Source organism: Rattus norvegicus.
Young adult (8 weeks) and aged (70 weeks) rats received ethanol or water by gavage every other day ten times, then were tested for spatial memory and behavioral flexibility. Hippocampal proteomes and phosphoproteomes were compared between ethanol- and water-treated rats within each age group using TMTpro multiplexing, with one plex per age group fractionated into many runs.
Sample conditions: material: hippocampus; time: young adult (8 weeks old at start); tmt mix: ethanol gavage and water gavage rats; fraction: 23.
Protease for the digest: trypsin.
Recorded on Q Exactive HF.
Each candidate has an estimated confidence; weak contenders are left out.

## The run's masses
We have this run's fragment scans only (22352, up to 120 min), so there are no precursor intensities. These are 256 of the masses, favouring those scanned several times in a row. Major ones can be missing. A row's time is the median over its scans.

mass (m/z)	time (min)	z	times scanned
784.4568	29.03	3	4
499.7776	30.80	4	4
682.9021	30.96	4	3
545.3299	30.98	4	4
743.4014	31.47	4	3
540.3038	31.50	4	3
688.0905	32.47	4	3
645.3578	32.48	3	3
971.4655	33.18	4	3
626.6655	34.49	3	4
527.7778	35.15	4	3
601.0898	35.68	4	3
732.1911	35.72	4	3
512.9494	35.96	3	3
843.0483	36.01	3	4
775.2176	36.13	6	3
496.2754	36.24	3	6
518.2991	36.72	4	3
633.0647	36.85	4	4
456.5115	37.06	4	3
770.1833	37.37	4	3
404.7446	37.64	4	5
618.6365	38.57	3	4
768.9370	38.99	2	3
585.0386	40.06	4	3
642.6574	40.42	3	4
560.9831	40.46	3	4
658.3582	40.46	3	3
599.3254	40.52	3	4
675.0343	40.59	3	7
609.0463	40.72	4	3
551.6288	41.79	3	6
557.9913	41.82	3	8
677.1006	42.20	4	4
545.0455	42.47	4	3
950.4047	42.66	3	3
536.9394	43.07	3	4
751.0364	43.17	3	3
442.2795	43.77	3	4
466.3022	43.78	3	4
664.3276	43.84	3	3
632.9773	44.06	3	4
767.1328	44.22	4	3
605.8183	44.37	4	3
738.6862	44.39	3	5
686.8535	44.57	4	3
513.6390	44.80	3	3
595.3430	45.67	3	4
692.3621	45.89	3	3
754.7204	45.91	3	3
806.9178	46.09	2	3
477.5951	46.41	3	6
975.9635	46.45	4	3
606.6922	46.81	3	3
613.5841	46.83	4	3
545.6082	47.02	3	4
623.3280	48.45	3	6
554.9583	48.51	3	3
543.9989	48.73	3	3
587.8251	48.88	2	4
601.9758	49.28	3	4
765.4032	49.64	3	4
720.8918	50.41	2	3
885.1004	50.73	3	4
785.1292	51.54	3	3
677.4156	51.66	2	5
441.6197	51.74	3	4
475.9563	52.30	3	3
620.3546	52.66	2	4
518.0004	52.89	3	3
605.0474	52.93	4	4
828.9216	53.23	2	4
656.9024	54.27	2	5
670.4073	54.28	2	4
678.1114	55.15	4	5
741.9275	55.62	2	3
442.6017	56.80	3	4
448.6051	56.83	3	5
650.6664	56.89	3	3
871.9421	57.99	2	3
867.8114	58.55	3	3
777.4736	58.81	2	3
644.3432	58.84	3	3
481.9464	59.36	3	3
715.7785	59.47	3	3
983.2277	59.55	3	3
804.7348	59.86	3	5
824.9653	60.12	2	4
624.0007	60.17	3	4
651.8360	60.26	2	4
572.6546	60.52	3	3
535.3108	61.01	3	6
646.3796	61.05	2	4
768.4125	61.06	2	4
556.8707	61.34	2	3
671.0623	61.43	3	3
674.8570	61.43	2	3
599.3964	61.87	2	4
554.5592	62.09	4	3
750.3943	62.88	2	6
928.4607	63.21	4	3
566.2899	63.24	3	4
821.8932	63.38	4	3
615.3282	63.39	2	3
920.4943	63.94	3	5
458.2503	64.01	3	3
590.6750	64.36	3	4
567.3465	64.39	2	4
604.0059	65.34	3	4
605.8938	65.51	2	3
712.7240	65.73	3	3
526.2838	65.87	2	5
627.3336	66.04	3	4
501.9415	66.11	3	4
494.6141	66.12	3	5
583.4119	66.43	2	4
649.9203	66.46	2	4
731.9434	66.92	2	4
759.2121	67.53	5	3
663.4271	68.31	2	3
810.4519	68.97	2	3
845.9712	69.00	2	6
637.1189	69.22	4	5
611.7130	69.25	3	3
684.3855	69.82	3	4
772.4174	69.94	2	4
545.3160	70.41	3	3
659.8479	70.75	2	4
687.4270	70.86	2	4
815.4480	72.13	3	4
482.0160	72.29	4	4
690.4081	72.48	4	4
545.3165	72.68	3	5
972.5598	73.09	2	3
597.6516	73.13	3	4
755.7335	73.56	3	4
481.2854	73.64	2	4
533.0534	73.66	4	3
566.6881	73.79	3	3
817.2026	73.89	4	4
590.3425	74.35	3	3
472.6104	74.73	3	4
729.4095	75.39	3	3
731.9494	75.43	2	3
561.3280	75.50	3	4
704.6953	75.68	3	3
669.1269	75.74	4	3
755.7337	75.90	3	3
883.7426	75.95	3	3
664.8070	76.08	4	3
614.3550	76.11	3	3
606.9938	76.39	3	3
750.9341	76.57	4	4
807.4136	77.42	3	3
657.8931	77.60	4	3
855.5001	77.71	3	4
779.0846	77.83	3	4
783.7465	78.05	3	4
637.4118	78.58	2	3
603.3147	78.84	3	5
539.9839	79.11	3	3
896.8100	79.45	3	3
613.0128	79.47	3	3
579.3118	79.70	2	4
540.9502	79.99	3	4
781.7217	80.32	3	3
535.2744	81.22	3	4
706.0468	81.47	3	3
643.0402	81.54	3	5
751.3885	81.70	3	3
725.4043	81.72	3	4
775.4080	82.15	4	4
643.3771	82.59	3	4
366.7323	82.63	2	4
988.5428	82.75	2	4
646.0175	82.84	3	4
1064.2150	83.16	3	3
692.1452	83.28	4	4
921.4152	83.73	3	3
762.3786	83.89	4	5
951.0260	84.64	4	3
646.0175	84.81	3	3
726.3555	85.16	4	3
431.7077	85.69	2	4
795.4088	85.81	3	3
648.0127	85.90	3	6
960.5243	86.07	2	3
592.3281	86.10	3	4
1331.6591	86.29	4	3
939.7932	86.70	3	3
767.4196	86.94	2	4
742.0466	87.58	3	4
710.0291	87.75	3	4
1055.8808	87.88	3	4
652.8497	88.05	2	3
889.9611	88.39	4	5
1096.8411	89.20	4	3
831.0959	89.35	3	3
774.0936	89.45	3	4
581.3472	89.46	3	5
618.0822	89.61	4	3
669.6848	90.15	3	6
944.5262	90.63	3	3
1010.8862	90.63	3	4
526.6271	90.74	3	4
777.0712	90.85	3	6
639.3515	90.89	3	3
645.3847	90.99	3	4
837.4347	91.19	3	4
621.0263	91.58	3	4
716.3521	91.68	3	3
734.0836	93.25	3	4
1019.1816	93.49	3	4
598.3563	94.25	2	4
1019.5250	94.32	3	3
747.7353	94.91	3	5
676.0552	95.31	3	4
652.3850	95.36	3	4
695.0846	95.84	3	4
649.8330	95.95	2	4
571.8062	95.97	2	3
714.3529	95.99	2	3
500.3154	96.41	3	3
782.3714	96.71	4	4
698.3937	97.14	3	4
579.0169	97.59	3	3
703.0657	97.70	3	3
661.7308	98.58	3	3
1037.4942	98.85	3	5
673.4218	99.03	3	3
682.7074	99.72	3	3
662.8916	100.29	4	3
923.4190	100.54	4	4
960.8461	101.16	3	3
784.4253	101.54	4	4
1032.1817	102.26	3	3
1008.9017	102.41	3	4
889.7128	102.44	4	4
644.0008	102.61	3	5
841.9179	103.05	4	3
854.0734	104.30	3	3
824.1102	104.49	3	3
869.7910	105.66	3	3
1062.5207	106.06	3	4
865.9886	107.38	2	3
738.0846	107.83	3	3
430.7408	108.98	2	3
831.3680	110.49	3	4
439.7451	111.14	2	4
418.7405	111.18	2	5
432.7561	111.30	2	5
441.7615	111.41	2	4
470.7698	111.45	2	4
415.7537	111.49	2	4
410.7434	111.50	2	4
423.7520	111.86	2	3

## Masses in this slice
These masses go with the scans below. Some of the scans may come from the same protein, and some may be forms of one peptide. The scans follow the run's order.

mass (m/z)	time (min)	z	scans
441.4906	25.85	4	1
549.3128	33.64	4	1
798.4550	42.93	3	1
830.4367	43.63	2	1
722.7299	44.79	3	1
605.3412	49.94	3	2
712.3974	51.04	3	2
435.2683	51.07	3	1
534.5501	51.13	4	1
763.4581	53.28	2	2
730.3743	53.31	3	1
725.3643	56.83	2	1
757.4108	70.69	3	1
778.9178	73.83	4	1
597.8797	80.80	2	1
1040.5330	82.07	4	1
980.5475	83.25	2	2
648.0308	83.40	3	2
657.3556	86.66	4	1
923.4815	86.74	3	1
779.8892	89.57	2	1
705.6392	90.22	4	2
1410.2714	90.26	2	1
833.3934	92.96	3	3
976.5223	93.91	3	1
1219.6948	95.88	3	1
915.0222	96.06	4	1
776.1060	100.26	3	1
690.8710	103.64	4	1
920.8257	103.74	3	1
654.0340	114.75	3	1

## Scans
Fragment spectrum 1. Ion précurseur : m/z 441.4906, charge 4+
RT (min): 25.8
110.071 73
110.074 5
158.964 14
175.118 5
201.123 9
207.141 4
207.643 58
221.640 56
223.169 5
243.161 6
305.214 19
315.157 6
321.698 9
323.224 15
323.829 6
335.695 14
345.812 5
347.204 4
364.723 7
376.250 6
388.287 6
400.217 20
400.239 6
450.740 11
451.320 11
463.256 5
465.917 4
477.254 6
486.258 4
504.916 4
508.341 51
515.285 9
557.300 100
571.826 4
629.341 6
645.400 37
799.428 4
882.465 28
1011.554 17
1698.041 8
Assigned peaks: imm H at 110.07, b1 2+ at 221.64, whole tag at 305.21, b3 2+ at 335.70, b4 2+ at 400.22, b5 2+ at 450.74, y1 at 451.32, b6-H2O 2+ at 477.25, b6 2+ at 486.26, y2 at 508.34, b2 at 557.30, y3 at 645.40, b4 at 799.43, b5-H2O at 882.47
Best hit: [TMTpro]-HDLETAM[Oxidation]HGK[TMTpro] [99%]

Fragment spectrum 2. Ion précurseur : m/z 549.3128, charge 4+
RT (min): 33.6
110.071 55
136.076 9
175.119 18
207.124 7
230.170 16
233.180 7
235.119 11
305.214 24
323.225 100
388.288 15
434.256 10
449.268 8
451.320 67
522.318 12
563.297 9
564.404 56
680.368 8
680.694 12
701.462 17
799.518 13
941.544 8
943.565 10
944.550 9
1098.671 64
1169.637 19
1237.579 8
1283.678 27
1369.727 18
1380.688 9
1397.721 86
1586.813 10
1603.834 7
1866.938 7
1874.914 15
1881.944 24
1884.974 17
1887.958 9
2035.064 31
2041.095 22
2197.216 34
Assigned peaks: no ion series assigned
Best hit: no reliable match

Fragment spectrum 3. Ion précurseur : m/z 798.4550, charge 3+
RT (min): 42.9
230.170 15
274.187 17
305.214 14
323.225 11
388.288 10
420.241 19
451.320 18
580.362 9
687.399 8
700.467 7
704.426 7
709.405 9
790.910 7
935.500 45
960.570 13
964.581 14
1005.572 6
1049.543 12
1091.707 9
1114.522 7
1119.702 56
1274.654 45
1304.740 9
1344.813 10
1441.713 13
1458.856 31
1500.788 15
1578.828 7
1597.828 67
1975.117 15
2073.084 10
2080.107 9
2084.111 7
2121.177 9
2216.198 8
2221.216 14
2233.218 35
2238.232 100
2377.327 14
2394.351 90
Assigned peaks: whole tag at 305.21, b1 at 420.24, y1 at 451.32, y2 at 580.36, b4 at 687.40, internal-GPLK[TMTpro] at 700.47, y3 at 709.41, y5 at 935.50, y6 at 1049.54, a5 at 1091.71, b5 at 1119.70, y8 at 1274.65, b7 at 1344.81, b8 at 1458.86
Best hit: [TMTpro]-DGPLK[TMTpro]PQNPEEEK[TMTpro] [99%]

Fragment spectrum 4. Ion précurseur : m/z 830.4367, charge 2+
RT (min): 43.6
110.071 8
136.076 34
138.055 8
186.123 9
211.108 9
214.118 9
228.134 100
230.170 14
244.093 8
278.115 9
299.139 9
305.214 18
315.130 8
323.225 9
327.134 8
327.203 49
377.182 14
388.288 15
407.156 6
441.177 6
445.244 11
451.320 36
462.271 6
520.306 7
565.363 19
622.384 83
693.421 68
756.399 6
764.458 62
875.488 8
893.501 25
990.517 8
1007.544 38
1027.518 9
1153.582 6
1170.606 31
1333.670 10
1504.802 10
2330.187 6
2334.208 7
Assigned peaks: imm Y at 136.08, internal-NV-CO at 186.12, b2-NH3 at 211.11, internal-NV at 214.12, b2 at 228.13, internal-NE at 244.09, internal-YN at 278.12, internal-YY-CO at 299.14, whole tag at 305.21, internal-NEA at 315.13, internal-YY at 327.13, b3 at 327.20, internal-NVY at 377.18, internal-YNE at 407.16, internal-YYN at 441.18, y1 at 451.32, y2 at 565.36, y3 at 622.38, y4 at 693.42, y5 at 764.46, y6-H2O at 875.49, y6 at 893.50, y7-NH3 at 990.52, y7 at 1007.54, y8-NH3 at 1153.58, y8 at 1170.61, y9 at 1333.67
Best hit: INVYYNEAAGNK[TMTpro] [99%]

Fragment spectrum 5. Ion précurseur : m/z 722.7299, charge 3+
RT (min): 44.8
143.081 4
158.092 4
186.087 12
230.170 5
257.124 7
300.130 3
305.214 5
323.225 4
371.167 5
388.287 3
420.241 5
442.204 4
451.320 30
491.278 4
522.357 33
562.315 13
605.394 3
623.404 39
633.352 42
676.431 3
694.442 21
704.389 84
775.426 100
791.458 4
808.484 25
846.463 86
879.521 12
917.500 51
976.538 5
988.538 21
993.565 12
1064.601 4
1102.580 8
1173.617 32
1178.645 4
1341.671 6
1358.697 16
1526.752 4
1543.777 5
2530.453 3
Assigned peaks: internal-AA at 143.08, internal-AN-CO at 158.09, internal-AN at 186.09, internal-AAN at 257.12, internal-NAN at 300.13, whole tag at 305.21, internal-ANAN at 371.17, b1 at 420.24, y1 at 451.32, b2 at 491.28, y2 at 522.36, b3 at 562.32, y3-H2O at 605.39, y3 at 623.40, b4 at 633.35, y4-H2O at 676.43, y4 at 694.44, b5 at 704.39, b6 at 775.43, y5-NH3 at 791.46, y5 at 808.48, b7 at 846.46, y6 at 879.52, b8 at 917.50, y7-NH3 at 976.54, b9 at 988.54, y7 at 993.57, y8 at 1064.60, b10 at 1102.58, b11 at 1173.62, y9 at 1178.65, b13-NH3 at 1341.67, b13 at 1358.70, b15-NH3 at 1526.75, b15 at 1543.78
Best hit: [TMTpro]-DAAAAAAAANANANATAK[TMTpro] [99%]

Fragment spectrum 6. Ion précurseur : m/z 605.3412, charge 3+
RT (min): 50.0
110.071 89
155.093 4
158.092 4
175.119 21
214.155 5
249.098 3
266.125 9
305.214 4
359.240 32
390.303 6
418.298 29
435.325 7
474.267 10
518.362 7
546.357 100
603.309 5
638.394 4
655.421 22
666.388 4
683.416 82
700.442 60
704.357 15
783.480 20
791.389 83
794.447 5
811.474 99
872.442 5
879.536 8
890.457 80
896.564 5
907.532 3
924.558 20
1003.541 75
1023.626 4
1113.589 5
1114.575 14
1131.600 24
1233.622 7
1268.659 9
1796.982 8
Assigned peaks: imm H at 110.07, y1-NH3 at 158.09, y1 at 175.12, internal-QH at 266.13, whole tag at 305.21, y3 at 359.24, a1 at 390.30, b1 at 418.30, y4 at 474.27, a2 at 518.36, b2 at 546.36, y5 at 603.31, a3 at 655.42, b3-NH3 at 666.39, b3 at 683.42, y6 at 704.36, a4 at 783.48, y7 at 791.39, b4-NH3 at 794.45, b4 at 811.47, y8-H2O at 872.44, y8 at 890.46, a5 at 896.56, b5-NH3 at 907.53, b5 at 924.56, y9 at 1003.54, b6 at 1023.63, y10-H2O at 1113.59, y10-NH3 at 1114.58, y10 at 1131.60, y11 at 1268.66
Best hit: [TMTpro]-LQHQLVSTEDALR [99%]

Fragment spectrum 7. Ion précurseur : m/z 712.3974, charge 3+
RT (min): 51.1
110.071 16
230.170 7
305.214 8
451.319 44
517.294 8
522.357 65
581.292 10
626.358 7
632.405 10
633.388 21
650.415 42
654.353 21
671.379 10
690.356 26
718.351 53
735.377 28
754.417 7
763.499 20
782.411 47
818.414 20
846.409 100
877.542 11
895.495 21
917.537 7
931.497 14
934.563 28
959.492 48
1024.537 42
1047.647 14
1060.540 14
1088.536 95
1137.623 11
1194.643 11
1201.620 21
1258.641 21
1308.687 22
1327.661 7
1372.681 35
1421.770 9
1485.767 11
Assigned peaks: imm H at 110.07, whole tag at 305.21, y1 at 451.32, b2-CH4SO at 517.29, y2 at 522.36, b2 at 581.29, y3-H2O at 632.41, y3-NH3 at 633.39, y3 at 650.42, b3-CH4SO at 654.35, a3 at 690.36, b3 at 718.35, y4 at 763.50, b4-CH4SO at 782.41, a4 at 818.41, b4 at 846.41, y5 at 877.54, b5-CH4SO at 895.50, y6-NH3 at 917.54, a5 at 931.50, y6 at 934.56, b5 at 959.49, b6-CH4SO at 1024.54, y7 at 1047.65, a6 at 1060.54, b6 at 1088.54, b7-CH4SO at 1137.62, b8-CH4SO at 1194.64, b7 at 1201.62, b8 at 1258.64, b9-CH4SO at 1308.69, b9 at 1372.68, b10-CH4SO at 1421.77, b10 at 1485.77
Best hit: [TMTpro]-M[Oxidation]EHQLELGNLQAK[TMTpro] [99%]

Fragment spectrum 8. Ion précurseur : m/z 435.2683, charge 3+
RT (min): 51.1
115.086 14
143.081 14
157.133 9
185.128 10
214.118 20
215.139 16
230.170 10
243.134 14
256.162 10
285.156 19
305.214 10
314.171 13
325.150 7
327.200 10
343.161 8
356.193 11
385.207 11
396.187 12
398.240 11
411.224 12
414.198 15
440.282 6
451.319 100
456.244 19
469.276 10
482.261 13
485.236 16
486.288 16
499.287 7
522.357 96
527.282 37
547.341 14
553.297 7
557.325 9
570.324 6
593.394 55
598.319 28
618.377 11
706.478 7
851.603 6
Assigned peaks: internal-AA-CO at 115.09, internal-AA at 143.08, internal-AL-CO at 157.13, internal-AL at 185.13, internal-AAA at 214.12, a2 at 215.14, b2 at 243.13, internal-AAAA at 285.16, whole tag at 305.21, b3 at 314.17, internal-AAAL at 327.20, internal-EAAA at 343.16, b4 at 385.21, y1 at 451.32, b5 at 456.24, a6 at 499.29, y2 at 522.36, b6 at 527.28, a7 at 570.32, y3 at 593.39, b7 at 598.32, y4 at 706.48
Best hit: LEAAAAALAAK[TMTpro] [99%]

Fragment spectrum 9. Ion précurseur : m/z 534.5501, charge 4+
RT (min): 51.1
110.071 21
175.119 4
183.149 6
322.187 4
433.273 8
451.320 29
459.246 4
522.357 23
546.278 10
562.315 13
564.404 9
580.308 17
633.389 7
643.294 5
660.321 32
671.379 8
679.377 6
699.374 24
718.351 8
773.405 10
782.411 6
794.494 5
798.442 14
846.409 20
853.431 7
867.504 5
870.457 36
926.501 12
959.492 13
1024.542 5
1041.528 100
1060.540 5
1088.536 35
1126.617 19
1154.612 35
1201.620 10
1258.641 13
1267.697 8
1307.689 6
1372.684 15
Same neutral mass as scan 7, at another charge and at about the same time. Shared peaks include scan 7's b4, b5, b6, b7, b8, b9, y1 and y2.
Assigned peaks: imm H at 110.07, y1 at 451.32, y2 at 522.36, y3-NH3 at 633.39, b3 at 718.35, b4-CH4SO at 782.41, b4 at 846.41, b5 at 959.49, b6-CH4SO at 1024.54, a6 at 1060.54, b6 at 1088.54, b7 at 1201.62, b8 at 1258.64, b9 at 1372.68
Best hit: [TMTpro]-M[Oxidation]EHQLELGNLQAK[TMTpro] [99%]

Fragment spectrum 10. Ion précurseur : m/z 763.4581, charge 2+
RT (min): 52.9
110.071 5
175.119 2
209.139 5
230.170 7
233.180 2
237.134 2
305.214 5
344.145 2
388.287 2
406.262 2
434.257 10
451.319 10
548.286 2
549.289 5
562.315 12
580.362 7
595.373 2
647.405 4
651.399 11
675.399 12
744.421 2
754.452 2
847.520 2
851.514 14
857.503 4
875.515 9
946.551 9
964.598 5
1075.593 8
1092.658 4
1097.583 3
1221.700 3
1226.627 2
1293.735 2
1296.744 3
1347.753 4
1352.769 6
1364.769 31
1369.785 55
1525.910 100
Assigned peaks: whole tag at 305.21, a1 at 406.26, b1 at 434.26, y1 at 451.32, b2 at 562.32, y2 at 580.36, a3 at 647.41, y3 at 651.40, b3 at 675.40, b4-H2O at 744.42, precursor-H2O 2+ at 754.45, a5 at 847.52, y5 at 851.51, b5-H2O at 857.50, b5 at 875.52, b6 at 946.55, y6 at 964.60, b7 at 1075.59, y7 at 1092.66, precursor at 1525.91
Best hit: [TMTpro]-EQISLAEK[TMTpro] [99%]

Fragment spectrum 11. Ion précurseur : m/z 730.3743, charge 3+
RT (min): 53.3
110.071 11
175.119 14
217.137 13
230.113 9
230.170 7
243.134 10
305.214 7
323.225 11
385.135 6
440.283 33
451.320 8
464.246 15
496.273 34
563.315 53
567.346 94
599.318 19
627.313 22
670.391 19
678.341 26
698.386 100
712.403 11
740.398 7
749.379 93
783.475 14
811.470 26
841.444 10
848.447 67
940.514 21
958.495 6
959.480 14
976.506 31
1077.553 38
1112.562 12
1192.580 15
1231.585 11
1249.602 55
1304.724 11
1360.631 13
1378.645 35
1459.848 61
Assigned peaks: y1 at 175.12, internal-TQ at 230.11, internal-LE at 243.13, whole tag at 305.21, y4 at 464.25, y5 at 563.32, b2 at 567.35, a3 at 670.39, y6 at 678.34, b3 at 698.39, y7 at 749.38, a4 at 783.48, b4 at 811.47, y8 at 848.45, b5 at 940.51, y9-H2O at 958.50, y9-NH3 at 959.48, y9 at 976.51, y10 at 1077.55, b7 at 1112.56, y11 at 1192.58, y12-H2O at 1231.59, y12 at 1249.60, y13-H2O at 1360.63, y13 at 1378.65
Best hit: [TMTpro]-VYMLEGDTQVADVTTSR [99%]

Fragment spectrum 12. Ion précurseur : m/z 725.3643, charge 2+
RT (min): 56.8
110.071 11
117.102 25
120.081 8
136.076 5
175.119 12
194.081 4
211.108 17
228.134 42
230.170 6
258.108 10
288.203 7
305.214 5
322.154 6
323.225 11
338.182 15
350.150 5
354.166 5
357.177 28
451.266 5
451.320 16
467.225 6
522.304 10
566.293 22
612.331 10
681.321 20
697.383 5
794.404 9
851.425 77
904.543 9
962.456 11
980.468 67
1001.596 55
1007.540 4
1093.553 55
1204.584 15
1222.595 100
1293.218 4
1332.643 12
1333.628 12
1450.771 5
Assigned peaks: imm Y at 136.08, y1 at 175.12, b2-NH3 at 211.11, b2 at 228.13, internal-QE at 258.11, y2 at 338.18, b3 at 357.18, y3 at 467.23, y4 at 566.29, y5 at 681.32, y6 at 794.40, y7 at 851.43, y8-H2O at 962.46, y8 at 980.47, y9 at 1093.55, y10-H2O at 1204.58, y10 at 1222.60, y11-H2O at 1332.64, y11-NH3 at 1333.63
Best hit: VQELEGLDVEYR [99%]

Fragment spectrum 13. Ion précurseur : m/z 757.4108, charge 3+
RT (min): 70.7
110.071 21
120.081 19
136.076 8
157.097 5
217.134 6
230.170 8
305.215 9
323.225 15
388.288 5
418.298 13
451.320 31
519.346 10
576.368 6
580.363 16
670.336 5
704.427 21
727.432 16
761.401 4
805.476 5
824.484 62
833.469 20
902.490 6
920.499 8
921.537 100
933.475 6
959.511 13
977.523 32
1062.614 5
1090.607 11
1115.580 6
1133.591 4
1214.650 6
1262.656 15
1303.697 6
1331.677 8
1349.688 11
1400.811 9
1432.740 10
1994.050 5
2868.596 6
Assigned peaks: imm F at 120.08, whole tag at 305.22, b1 at 418.30, y1 at 451.32, b2 at 519.35, b3 at 576.37, y2 at 580.36, b4 at 704.43, y3 at 727.43, a5 at 805.48, y4 at 824.48, b5 at 833.47, b6-H2O at 902.49, b6 at 920.50, y5 at 921.54, b7-H2O at 959.51, b7 at 977.52, a8 at 1062.61, b8 at 1090.61, b10 at 1262.66, b11-H2O at 1331.68, b11 at 1349.69
Best hit: [TMTpro]-LTGQESGLGDSPPFEK[TMTpro] [99%]

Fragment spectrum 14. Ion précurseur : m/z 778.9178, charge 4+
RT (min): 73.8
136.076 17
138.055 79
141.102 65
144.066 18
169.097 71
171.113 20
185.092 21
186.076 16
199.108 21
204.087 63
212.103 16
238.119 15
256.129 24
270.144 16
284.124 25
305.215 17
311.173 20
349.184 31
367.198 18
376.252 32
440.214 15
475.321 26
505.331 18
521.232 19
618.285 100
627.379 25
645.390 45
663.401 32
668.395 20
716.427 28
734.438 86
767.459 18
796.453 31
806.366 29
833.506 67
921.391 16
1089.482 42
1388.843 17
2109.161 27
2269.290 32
Assigned peaks: imm Y at 136.08, whole tag at 305.22, b2 at 505.33, b3 at 668.40, y5 at 767.46, b4 at 796.45
Best hit: [TMTpro]-SLYQPGGVAPESLEYIEAHGTGTK[TMTpro] [60%]

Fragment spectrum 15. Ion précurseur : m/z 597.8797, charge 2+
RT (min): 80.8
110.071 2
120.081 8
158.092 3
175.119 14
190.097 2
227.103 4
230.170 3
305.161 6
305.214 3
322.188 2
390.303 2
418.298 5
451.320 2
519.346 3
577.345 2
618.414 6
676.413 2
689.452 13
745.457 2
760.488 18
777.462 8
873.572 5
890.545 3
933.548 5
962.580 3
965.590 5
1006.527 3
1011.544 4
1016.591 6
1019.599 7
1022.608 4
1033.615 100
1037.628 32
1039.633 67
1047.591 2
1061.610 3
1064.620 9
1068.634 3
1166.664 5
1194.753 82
Assigned peaks: imm F at 120.08, y1-NH3 at 158.09, y1 at 175.12, y2-NH3 at 305.16, whole tag at 305.21, y2 at 322.19, a1 at 390.30, b1 at 418.30, b2 at 519.35, y5 at 577.35, b3 at 618.41, y6 at 676.41, b4 at 689.45, b5 at 760.49, y7 at 777.46, b6 at 873.57, precursor at 1194.75
Best hit: [TMTpro]-LTVAAIFR [99%]

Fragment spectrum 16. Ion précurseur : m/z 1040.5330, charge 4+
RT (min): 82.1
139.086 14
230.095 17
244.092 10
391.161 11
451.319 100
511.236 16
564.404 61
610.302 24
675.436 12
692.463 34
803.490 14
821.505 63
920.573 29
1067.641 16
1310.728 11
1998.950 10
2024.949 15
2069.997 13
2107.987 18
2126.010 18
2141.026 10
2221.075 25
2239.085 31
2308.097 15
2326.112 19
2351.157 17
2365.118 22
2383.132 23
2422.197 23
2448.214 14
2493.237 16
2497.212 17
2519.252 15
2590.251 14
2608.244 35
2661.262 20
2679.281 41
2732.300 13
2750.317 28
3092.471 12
Assigned peaks: internal-NE at 244.09, internal-NEF at 391.16, y1 at 451.32, y2 at 564.40, y3-NH3 at 675.44, y3 at 692.46, y4-H2O at 803.49, y4 at 821.51, y5 at 920.57, y6 at 1067.64, y8 at 1310.73, b16 at 2024.95, b17-H2O at 2107.99, b17 at 2126.01, b18-H2O at 2221.08, b18 at 2239.09, b19-H2O at 2308.10, b19 at 2326.11, b20-H2O at 2365.12, b20 at 2383.13, b22-H2O at 2590.25, b22 at 2608.24, b23-H2O at 2661.26, b23 at 2679.28, b24-H2O at 2732.30, b24 at 2750.32, b27 at 3092.47
Best hit: [TMTpro]-C[Carbamidomethyl]PPGVVPAC[Carbamidomethyl]HNSEDTVTISGPQAAVNEFVEQLK[TMTpro] [90%]

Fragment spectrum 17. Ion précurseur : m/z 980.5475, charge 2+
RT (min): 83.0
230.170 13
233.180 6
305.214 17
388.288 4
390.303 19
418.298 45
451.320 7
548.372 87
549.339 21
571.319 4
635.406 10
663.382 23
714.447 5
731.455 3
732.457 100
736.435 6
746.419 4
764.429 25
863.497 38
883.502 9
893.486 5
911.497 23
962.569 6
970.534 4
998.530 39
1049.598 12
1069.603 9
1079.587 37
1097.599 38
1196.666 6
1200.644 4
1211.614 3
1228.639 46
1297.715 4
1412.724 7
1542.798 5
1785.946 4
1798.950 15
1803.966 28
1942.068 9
Assigned peaks: whole tag at 305.21, a1 at 390.30, b1 at 418.30, y1 at 451.32, y2 at 548.37, b2 at 549.34, y3 at 635.41, b3 at 663.38, y4-H2O at 714.45, y4 at 732.46, a4 at 736.44, b4-H2O at 746.42, b4 at 764.43, y5 at 863.50, a5 at 883.50, b5-H2O at 893.49, b5 at 911.50, y6 at 962.57, a6 at 970.53, b6 at 998.53, y7 at 1049.60, a7 at 1069.60, b7-H2O at 1079.59, b7 at 1097.60, y8 at 1196.67, a8 at 1200.64, b8-NH3 at 1211.61, b8 at 1228.64, y9 at 1297.72, b10 at 1412.72, y11 at 1542.80
Best hit: [TMTpro]-IMNTFSVMPSPK[TMTpro] [99%]

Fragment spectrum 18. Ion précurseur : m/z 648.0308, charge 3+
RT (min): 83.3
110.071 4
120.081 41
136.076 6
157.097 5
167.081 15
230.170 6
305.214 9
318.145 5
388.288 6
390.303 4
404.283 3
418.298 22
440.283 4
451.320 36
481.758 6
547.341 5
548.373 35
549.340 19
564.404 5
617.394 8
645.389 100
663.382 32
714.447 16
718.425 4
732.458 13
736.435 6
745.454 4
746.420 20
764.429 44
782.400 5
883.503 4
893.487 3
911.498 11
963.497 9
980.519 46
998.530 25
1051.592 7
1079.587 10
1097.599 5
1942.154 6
Compared with scan 17, this peptide measures about 18.01 Da lighter. Shared peaks include scan 17's b2, b3, b4, b5, b6, b7, y1 and y2. Moved by the same mass: scan 17's y3 to 617.39, y4 to 714.45.
Assigned peaks: imm F at 120.08, internal-PS[Dehydrated] at 167.08, whole tag at 305.21, a1 at 390.30, b1 at 418.30, y1 at 451.32, y2 at 548.37, b2 at 549.34, y3 at 617.39, b3 at 663.38, y4 at 714.45, a4 at 736.44, b4-H2O at 746.42, b4 at 764.43, a5 at 883.50, b5-H2O at 893.49, b5 at 911.50, b6-H2O at 980.52, b6 at 998.53, b7-H2O at 1079.59, b7 at 1097.60
Best hit: [TMTpro]-IMNTFSVMPS[Dehydrated]PK[TMTpro] [80%]

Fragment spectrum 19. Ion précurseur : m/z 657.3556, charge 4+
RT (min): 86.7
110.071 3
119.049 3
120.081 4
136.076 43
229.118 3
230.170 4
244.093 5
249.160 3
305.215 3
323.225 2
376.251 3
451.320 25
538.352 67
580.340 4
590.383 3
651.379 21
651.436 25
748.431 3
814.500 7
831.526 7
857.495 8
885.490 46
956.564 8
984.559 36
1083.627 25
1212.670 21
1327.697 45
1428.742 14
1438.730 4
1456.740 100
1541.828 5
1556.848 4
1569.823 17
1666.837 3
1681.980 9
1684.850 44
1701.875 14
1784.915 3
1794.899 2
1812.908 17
Assigned peaks: imm H at 110.07, imm F at 120.08, imm Y at 136.08, internal-VE at 229.12, internal-DQ at 244.09, whole tag at 305.22, b1 at 376.25, y1 at 451.32, y2 at 538.35, b3 at 580.34, b4 at 651.38, y3 at 651.44, b5 at 748.43, y4 at 814.50, a6 at 857.50, b6 at 885.49, a7 at 956.56, b7 at 984.56, b8 at 1083.63, b9 at 1212.67, b10 at 1327.70, a11 at 1428.74, b11-H2O at 1438.73, b11 at 1456.74, a12 at 1541.83, b12 at 1569.82, b13-H2O at 1666.84, b13 at 1684.85, a14 at 1784.92, b14-H2O at 1794.90, b14 at 1812.91
Best hit: [TMTpro]-AFGAPHVVEDEIDQYLSK[TMTpro] [99%]

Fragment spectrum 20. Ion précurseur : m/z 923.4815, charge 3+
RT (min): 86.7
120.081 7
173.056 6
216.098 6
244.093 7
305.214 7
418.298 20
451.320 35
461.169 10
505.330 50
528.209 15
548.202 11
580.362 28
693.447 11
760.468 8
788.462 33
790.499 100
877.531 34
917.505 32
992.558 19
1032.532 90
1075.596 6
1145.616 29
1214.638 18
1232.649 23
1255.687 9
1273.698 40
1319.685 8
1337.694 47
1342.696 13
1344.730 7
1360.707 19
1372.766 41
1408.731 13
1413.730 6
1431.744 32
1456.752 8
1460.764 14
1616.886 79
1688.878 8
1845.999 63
Assigned peaks: internal-SQ at 216.10, whole tag at 305.21, b1 at 418.30, y1 at 451.32, internal-PTM[Oxidation]D at 461.17, b2 at 505.33, internal-PWED at 528.21, internal-PTM[Oxidation]DS at 548.20, y2 at 580.36, y3 at 693.45, a4 at 760.47, b4 at 788.46, y4 at 790.50, y5 at 877.53, b5 at 917.51, y6 at 992.56, b6 at 1032.53, y7-CH4SO at 1075.60, b7 at 1145.62, b8-H2O at 1214.64, b8 at 1232.65, y9-CH4SO at 1273.70, y9-H2O at 1319.69, y9 at 1337.69, b9-H2O at 1342.70, y10-CH4SO at 1344.73, b9 at 1360.71, y10 at 1408.73, b10-H2O at 1413.73, b10 at 1431.74
Best hit: [TMTpro]-LSPWEDLSQAPTM[Oxidation]DSPLEK[TMTpro] [99%]

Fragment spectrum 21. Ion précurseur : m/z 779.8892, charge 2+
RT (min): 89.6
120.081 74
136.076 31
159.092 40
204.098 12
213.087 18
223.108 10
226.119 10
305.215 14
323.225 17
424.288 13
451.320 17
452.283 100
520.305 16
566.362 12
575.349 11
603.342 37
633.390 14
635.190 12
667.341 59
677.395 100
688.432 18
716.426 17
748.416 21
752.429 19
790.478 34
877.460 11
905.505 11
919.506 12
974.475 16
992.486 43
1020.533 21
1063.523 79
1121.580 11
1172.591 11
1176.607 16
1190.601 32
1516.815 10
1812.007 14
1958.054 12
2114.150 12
Assigned peaks: imm F at 120.08, y2 at 204.10, whole tag at 305.22, a1 at 424.29, b1 at 452.28, b3 at 677.40, b4 at 790.48, b5 at 905.51, b6 at 1020.53, b7 at 1121.58, b8-H2O at 1190.60
Best hit: [TMTpro]-FPQLDDTSFAN [99%]

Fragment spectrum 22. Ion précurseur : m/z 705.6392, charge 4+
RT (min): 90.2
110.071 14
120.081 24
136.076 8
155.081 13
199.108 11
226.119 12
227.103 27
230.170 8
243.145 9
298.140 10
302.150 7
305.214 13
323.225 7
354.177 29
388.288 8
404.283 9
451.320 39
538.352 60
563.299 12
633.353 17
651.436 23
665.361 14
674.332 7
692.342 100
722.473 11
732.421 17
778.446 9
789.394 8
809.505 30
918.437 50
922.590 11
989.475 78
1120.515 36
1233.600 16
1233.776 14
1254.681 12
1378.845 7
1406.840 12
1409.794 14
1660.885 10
Assigned peaks: internal-PG at 155.08, internal-PT at 199.11, internal-QP at 226.12, internal-EP at 227.10, internal-PEA at 298.14, whole tag at 305.21, internal-PGAQ at 354.18, y1 at 451.32, y2 at 538.35, b2 at 563.30, y3 at 651.44, b3-H2O at 674.33, b3 at 692.34, y4 at 722.47, b4 at 789.39, y5 at 809.51, b5 at 918.44, y6 at 922.59, b6 at 989.48, b7 at 1120.52, b8 at 1233.60, y9 at 1233.78
Best hit: [TMTpro]-EEEPEAMLPGAQPTLISAISK[TMTpro] [99%]

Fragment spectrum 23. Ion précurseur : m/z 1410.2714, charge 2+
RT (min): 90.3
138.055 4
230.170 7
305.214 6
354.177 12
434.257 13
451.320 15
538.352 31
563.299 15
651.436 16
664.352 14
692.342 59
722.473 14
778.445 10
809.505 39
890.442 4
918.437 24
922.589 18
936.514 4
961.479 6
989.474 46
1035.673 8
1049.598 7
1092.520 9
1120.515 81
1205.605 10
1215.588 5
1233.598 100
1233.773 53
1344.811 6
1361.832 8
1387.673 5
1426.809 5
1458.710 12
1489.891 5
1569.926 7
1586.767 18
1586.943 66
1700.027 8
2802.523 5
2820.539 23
Same neutral mass as scan 22, at another charge and at about the same time. The peaks in common include scan 22's b8, y1, y2, y3, y4, y5, y6 and y9.
Assigned peaks: whole tag at 305.21, internal-PGAQ at 354.18, b1 at 434.26, y1 at 451.32, y2 at 538.35, b2 at 563.30, y3 at 651.44, a3 at 664.35, b3 at 692.34, y4 at 722.47, y5 at 809.51, a5 at 890.44, b5 at 918.44, y6 at 922.59, a6 at 961.48, b6 at 989.47, y7 at 1035.67, a7 at 1092.52, b7 at 1120.52, a8 at 1205.61, b8-H2O at 1215.59, b8 at 1233.60, y9 at 1233.77, y10-NH3 at 1344.81, y10 at 1361.83, b10 at 1387.67, b11 at 1458.71, y12 at 1489.89, y13-NH3 at 1569.93, b12 at 1586.77, y13 at 1586.94, y14 at 1700.03
Best hit: [TMTpro]-EEEPEAMLPGAQPTLISAISK[TMTpro] [99%]

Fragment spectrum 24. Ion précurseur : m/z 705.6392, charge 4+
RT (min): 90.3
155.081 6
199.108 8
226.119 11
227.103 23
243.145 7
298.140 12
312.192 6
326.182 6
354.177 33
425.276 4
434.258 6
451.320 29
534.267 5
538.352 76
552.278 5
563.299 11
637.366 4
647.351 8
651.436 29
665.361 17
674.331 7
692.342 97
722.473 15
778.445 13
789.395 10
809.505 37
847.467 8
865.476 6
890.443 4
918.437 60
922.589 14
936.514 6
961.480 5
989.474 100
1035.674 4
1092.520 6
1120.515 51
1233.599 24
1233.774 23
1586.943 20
The same precursor as scan 22 and at about the same time. Shared peaks include scan 22's b8, y1, y2, y3, y4, y5, y6 and y9.
Assigned peaks: internal-PG at 155.08, internal-PT at 199.11, internal-QP at 226.12, internal-EP at 227.10, internal-PEA at 298.14, internal-PTL at 312.19, internal-PGAQ at 354.18, internal-PTLI at 425.28, b1 at 434.26, y1 at 451.32, y2 at 538.35, internal-PGAQPT at 552.28, b2 at 563.30, y3 at 651.44, b3-H2O at 674.33, b3 at 692.34, y4 at 722.47, b4 at 789.40, y5 at 809.51, a5 at 890.44, b5 at 918.44, y6 at 922.59, a6 at 961.48, b6 at 989.47, y7 at 1035.67, a7 at 1092.52, b7 at 1120.52, b8 at 1233.60, y9 at 1233.77, y13 at 1586.94
Best hit: [TMTpro]-EEEPEAMLPGAQPTLISAISK[TMTpro] [99%]

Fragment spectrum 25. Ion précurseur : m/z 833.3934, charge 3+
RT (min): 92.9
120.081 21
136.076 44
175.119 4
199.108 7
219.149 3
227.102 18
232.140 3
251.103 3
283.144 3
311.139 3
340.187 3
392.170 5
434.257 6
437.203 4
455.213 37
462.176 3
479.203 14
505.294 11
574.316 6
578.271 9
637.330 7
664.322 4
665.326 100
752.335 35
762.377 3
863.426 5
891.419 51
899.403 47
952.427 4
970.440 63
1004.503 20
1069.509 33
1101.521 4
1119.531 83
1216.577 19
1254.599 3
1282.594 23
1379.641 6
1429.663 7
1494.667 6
Assigned peaks: imm F at 120.08, imm Y at 136.08, y1 at 175.12, internal-PE-CO at 199.11, internal-PE at 227.10, y2 at 232.14, internal-YF-CO at 283.14, internal-YF at 311.14, internal-PEL at 340.19, y3 at 392.17, b1 at 434.26, internal-PELD at 455.21, y4-NH3 at 462.18, y4 at 479.20, b2 at 505.29, y5 at 578.27, a3 at 637.33, b3 at 665.33, y7 at 752.34, b4 at 762.38, a5 at 863.43, b5 at 891.42, y8 at 899.40, y9-H2O at 952.43, y9 at 970.44, b6 at 1004.50, y10 at 1069.51, b7-H2O at 1101.52, b7 at 1119.53, y11 at 1216.58, a8 at 1254.60, b8 at 1282.59, y12 at 1379.64, b9 at 1429.66, y13 at 1494.67
Best hit: [TMTpro]-EAC[Carbamidomethyl]PELDYFVAFSSVSC[Carbamidomethyl]GR [99%]

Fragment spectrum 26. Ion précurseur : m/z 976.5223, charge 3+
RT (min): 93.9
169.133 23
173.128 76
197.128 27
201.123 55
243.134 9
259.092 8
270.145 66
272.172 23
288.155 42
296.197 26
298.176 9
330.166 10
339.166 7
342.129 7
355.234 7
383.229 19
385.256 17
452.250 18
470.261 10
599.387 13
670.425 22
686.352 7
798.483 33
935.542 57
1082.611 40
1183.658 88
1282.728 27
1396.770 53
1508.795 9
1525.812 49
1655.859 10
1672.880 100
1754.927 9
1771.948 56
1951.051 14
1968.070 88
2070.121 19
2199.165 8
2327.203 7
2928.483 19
Assigned peaks: internal-PV-CO at 169.13, a2 at 173.13, internal-PV at 197.13, b2 at 201.12, internal-LE at 243.13, internal-EE at 259.09, b3-H2O at 270.15, y2 at 272.17, b3 at 288.16, internal-PVV at 296.20, internal-TPV at 298.18, internal-SLE at 330.17, b4-H2O at 383.23, y3 at 385.26, b5-H2O at 470.26, y5 at 599.39, y6 at 670.43, internal-PVVFEN at 686.35, y7 at 798.48, y8 at 935.54, y9 at 1082.61, y10 at 1183.66, y11 at 1282.73, y12 at 1396.77, y13-NH3 at 1508.80, y13 at 1525.81, y14-NH3 at 1655.86, y14 at 1672.88, y15-NH3 at 1754.93, y15 at 1771.95, y17-NH3 at 1951.05, y17 at 1968.07, y20 at 2327.20
Best hit: SLSLSLEETPVVFENVTFHQATILPR [99%]

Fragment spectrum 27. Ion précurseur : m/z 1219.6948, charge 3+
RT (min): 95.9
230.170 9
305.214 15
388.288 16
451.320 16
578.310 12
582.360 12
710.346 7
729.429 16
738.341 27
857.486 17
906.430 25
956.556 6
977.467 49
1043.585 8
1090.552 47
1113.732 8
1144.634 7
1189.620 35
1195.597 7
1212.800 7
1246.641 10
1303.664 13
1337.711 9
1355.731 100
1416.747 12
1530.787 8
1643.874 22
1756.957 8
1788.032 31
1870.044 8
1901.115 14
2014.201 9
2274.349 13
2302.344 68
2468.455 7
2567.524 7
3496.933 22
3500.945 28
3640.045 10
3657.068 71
Assigned peaks: whole tag at 305.21, y1 at 451.32, b3 at 578.31, y2 at 582.36, a4 at 710.35, y3 at 729.43, b4 at 738.34, y4 at 857.49, b6 at 906.43, y5 at 956.56, b7 at 977.47, y6 at 1043.59, b8 at 1090.55, y7 at 1144.63, b9 at 1189.62, b10 at 1246.64, b11 at 1303.66, y9-H2O at 1337.71, y9 at 1355.73, b12 at 1416.75, b13 at 1530.79, b14 at 1643.87, b15 at 1756.96, y10 at 1788.03, b16 at 1870.04, y11 at 1901.12, y12 at 2014.20, a17 at 2274.35, b17 at 2302.34, y17 at 2468.46, y18 at 2567.52, precursor at 3657.07
Best hit: [TMTpro]-SGEC[Carbamidomethyl]PAAIVGGINLLLK[TMTpro]PNTSVQFMK[TMTpro] [99%]

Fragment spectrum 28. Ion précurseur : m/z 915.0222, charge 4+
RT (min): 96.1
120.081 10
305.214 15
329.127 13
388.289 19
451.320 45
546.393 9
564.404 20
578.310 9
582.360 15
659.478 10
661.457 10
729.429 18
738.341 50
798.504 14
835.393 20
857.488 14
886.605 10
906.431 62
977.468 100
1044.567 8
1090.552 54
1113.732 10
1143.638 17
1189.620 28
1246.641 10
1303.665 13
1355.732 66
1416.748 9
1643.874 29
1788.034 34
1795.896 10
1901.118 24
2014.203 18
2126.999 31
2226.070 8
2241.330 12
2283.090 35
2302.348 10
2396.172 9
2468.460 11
The same neutral mass as scan 27, in a different charge state and at about the same time. Shared peaks include scan 27's y2, y3, y4, y9, y10, y11, y12 and y17.
Assigned peaks: imm F at 120.08, whole tag at 305.21, internal-C[Carbamidomethyl]PA at 329.13, y1 at 451.32, internal-LK[TMTpro] at 546.39, b3 at 578.31, y2 at 582.36, internal-LLK[TMTpro] at 659.48, y3 at 729.43, b4 at 738.34, b5 at 835.39, y4 at 857.49, b6 at 906.43, b7 at 977.47, b8 at 1090.55, b9 at 1189.62, b10 at 1246.64, b11 at 1303.67, y9 at 1355.73, b12 at 1416.75, b14 at 1643.87, y10 at 1788.03, y11 at 1901.12, y12 at 2014.20, y14 at 2241.33, b17 at 2302.35, y17 at 2468.46
Best hit: [TMTpro]-SGEC[Carbamidomethyl]PAAIVGGINLLLK[TMTpro]PNTSVQFMK[TMTpro] [99%]

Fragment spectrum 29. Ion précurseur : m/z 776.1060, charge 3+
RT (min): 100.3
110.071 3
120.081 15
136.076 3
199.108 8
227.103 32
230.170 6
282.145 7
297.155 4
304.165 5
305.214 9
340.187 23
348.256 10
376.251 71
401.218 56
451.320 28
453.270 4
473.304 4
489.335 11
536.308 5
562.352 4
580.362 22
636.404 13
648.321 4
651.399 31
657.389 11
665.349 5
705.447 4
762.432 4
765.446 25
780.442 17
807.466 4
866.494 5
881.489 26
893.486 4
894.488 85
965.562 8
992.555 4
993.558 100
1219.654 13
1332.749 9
Assigned peaks: imm F at 120.08, internal-PE-CO at 199.11, internal-PE at 227.10, whole tag at 305.21, internal-PEL at 340.19, a1 at 348.26, b1 at 376.25, y1 at 451.32, internal-PELL at 453.27, b2 at 489.34, y2-H2O at 562.35, y2 at 580.36, b3 at 636.40, y3 at 651.40, y4-H2O at 762.43, b4 at 765.45, y4 at 780.44, a5 at 866.49, y5 at 881.49, b5 at 894.49, a6 at 965.56, b6 at 993.56, b8 at 1219.65, b9 at 1332.75
Best hit: [TMTpro]-ALFEEVPELLTEAEK[TMTpro] [99%]

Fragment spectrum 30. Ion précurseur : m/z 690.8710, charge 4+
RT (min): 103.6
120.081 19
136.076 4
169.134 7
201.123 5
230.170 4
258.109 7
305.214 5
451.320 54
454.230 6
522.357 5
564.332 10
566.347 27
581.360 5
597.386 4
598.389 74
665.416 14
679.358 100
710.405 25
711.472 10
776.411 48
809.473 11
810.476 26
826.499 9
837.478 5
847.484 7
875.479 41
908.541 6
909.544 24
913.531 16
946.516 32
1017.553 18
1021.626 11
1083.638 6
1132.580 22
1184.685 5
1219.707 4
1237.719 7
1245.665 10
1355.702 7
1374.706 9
Assigned peaks: imm F at 120.08, internal-LS at 201.12, internal-AAD at 258.11, whole tag at 305.21, y1 at 451.32, internal-PVAAD at 454.23, b3 at 564.33, y2-NH3 at 581.36, y2 at 598.39, b4 at 679.36, y3 at 711.47, b5 at 776.41, y4-NH3 at 809.47, y4 at 826.50, a6 at 847.48, b6 at 875.48, y5 at 913.53, b7 at 946.52, b8 at 1017.55, y7 at 1083.64, b9 at 1132.58, y8 at 1184.69, y9-H2O at 1237.72, b10 at 1245.67, b11 at 1374.71
Best hit: [TMTpro]-TSADPVAADLEMATGLSDIFK[TMTpro] [99%]

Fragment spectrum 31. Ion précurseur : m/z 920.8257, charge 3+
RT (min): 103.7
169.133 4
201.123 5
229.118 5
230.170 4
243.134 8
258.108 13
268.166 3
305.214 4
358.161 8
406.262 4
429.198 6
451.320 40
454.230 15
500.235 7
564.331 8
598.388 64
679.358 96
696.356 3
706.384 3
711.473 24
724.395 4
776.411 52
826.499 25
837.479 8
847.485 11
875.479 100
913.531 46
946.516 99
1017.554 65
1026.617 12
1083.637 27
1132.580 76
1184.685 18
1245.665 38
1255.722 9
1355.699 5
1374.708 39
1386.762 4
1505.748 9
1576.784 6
The same neutral mass as scan 30, in a different charge state and at about the same time. Recurring here: scan 30's b11, y1, y2, y3, y4, y5, y7 and y8.
Assigned peaks: internal-LS at 201.12, internal-DL at 229.12, internal-LE at 243.13, internal-AAD at 258.11, internal-PVA at 268.17, whole tag at 305.21, internal-DLE at 358.16, b1 at 406.26, internal-ADLE at 429.20, y1 at 451.32, internal-PVAAD at 454.23, b3 at 564.33, y2 at 598.39, b4 at 679.36, y3 at 711.47, b5 at 776.41, y4 at 826.50, a6 at 847.49, b6 at 875.48, y5 at 913.53, b7 at 946.52, b8 at 1017.55, y6 at 1026.62, y7 at 1083.64, b9 at 1132.58, y8 at 1184.69, b10 at 1245.67, y9 at 1255.72, b11 at 1374.71, y10 at 1386.76, b12 at 1505.75, b13 at 1576.78
Best hit: [TMTpro]-TSADPVAADLEMATGLSDIFK[TMTpro] [99%]

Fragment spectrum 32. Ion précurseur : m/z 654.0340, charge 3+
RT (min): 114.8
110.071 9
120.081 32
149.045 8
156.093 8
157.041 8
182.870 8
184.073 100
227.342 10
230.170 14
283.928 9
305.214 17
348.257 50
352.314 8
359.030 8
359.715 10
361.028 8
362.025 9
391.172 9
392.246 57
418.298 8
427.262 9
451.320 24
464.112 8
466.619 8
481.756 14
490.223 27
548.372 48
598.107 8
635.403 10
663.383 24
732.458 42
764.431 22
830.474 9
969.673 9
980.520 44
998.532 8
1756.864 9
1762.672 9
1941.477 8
The same neutral mass as scan 17, at another charge, but 32 min later. The peaks in common include scan 17's b1, b3, b4, b6, y1, y2, y3 and y4.
Assigned peaks: imm F at 120.08, whole tag at 305.21, b1 at 418.30, y1 at 451.32, y2 at 548.37, y3 at 635.40, b3 at 663.38, y4 at 732.46, b4 at 764.43, b6-H2O at 980.52, b6 at 998.53
Best hit: [TMTpro]-IMNTFSVMPSPK[TMTpro] [99%]

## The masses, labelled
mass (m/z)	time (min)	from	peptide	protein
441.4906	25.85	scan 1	[TMTpro]-HDLETAM[Oxidation]HGK[TMTpro]	Clip2
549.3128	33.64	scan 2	no label	-
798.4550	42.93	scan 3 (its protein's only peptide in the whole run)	[TMTpro]-DGPLK[TMTpro]PQNPEEEK[TMTpro]	Slc39a7 (rests on one peptide)
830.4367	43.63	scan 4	INVYYNEAAGNK[TMTpro]	Tubb2a
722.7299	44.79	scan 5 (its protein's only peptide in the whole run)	[TMTpro]-DAAAAAAAANANANATAK[TMTpro]	Otud7a (rests on one peptide)
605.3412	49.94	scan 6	[TMTpro]-LQHQLVSTEDALR	a variant or close relative of Clip2
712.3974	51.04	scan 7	[TMTpro]-M[Oxidation]EHQLELGNLQAK[TMTpro]	Clip2
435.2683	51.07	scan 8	LEAAAAALAAK[TMTpro]	Rpl4
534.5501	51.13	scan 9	[TMTpro]-M[Oxidation]EHQLELGNLQAK[TMTpro]	Clip2
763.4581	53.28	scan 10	[TMTpro]-EQISLAEK[TMTpro]	Clip2
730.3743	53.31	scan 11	[TMTpro]-VYMLEGDTQVADVTTSR	Fasn
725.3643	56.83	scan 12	VQELEGLDVEYR	Clip2
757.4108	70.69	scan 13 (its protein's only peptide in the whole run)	[TMTpro]-LTGQESGLGDSPPFEK[TMTpro]	Parg (rests on one peptide)
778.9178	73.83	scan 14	[TMTpro]-SLYQPGGVAPESLEYIEAHGTGTK[TMTpro] (uncertain)	Fasn, if the peptide is right
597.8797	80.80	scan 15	[TMTpro]-LTVAAIFR	Tubb2a (or a close relative)
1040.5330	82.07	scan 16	[TMTpro]-C[Carbamidomethyl]PPGVVPAC[Carbamidomethyl]HNSEDTVTISGPQAAVNEFVEQLK[TMTpro]	Fasn
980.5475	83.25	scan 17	[TMTpro]-IMNTFSVMPSPK[TMTpro]	Tubb2a (or a close relative)
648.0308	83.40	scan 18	[TMTpro]-IMNTFSVMPS[Dehydrated]PK[TMTpro] (uncertain)	Tubb2a (or a close relative), if the peptide is right
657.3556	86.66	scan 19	[TMTpro]-AFGAPHVVEDEIDQYLSK[TMTpro]	Nploc4
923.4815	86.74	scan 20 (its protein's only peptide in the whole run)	[TMTpro]-LSPWEDLSQAPTM[Oxidation]DSPLEK[TMTpro]	Plppr2 (rests on one peptide)
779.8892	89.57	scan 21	[TMTpro]-FPQLDDTSFAN	Fasn
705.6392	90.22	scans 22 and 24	[TMTpro]-EEEPEAMLPGAQPTLISAISK[TMTpro]	Fasn
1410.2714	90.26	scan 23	[TMTpro]-EEEPEAMLPGAQPTLISAISK[TMTpro]	Fasn
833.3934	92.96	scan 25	[TMTpro]-EAC[Carbamidomethyl]PELDYFVAFSSVSC[Carbamidomethyl]GR	Fasn
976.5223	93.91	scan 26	SLSLSLEETPVVFENVTFHQATILPR	Fasn
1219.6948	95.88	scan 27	[TMTpro]-SGEC[Carbamidomethyl]PAAIVGGINLLLK[TMTpro]PNTSVQFMK[TMTpro]	Fasn
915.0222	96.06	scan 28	[TMTpro]-SGEC[Carbamidomethyl]PAAIVGGINLLLK[TMTpro]PNTSVQFMK[TMTpro]	Fasn
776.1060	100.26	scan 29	[TMTpro]-ALFEEVPELLTEAEK[TMTpro]	Atic
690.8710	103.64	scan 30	[TMTpro]-TSADPVAADLEMATGLSDIFK[TMTpro]	Ccdc127
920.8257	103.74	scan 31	[TMTpro]-TSADPVAADLEMATGLSDIFK[TMTpro]	Ccdc127
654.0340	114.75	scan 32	[TMTpro]-IMNTFSVMPSPK[TMTpro]	Tubb2a (or a close relative)

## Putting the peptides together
- Scans 1, 6, 7, 9, 10 and 12: 5 peptides of CAP-Gly domain-containing linker protein 2 (Clip2, O55156) or of its close relatives.
- Scans 4, 15, 17 and 32: 3 peptides of Tubulin beta-2A chain (Tubb2a, P85108). These scans cover residues 47-58, 163-174 and 311-318 of its 445 residues. 2 of the peptides could also come from a close relative. Scan 18 may belong here too.
- Scans 11, 16, 21, 22, 23, 24, 25, 26, 27 and 28: 7 peptides of Fatty acid synthase (Fasn, P12785). These scans cover residues 177-202, 634-666, 902-927, 1067-1083, 1706-1716, 1852-1872 and 2002-2020 of its 2505 residues. Scan 14 may belong here too.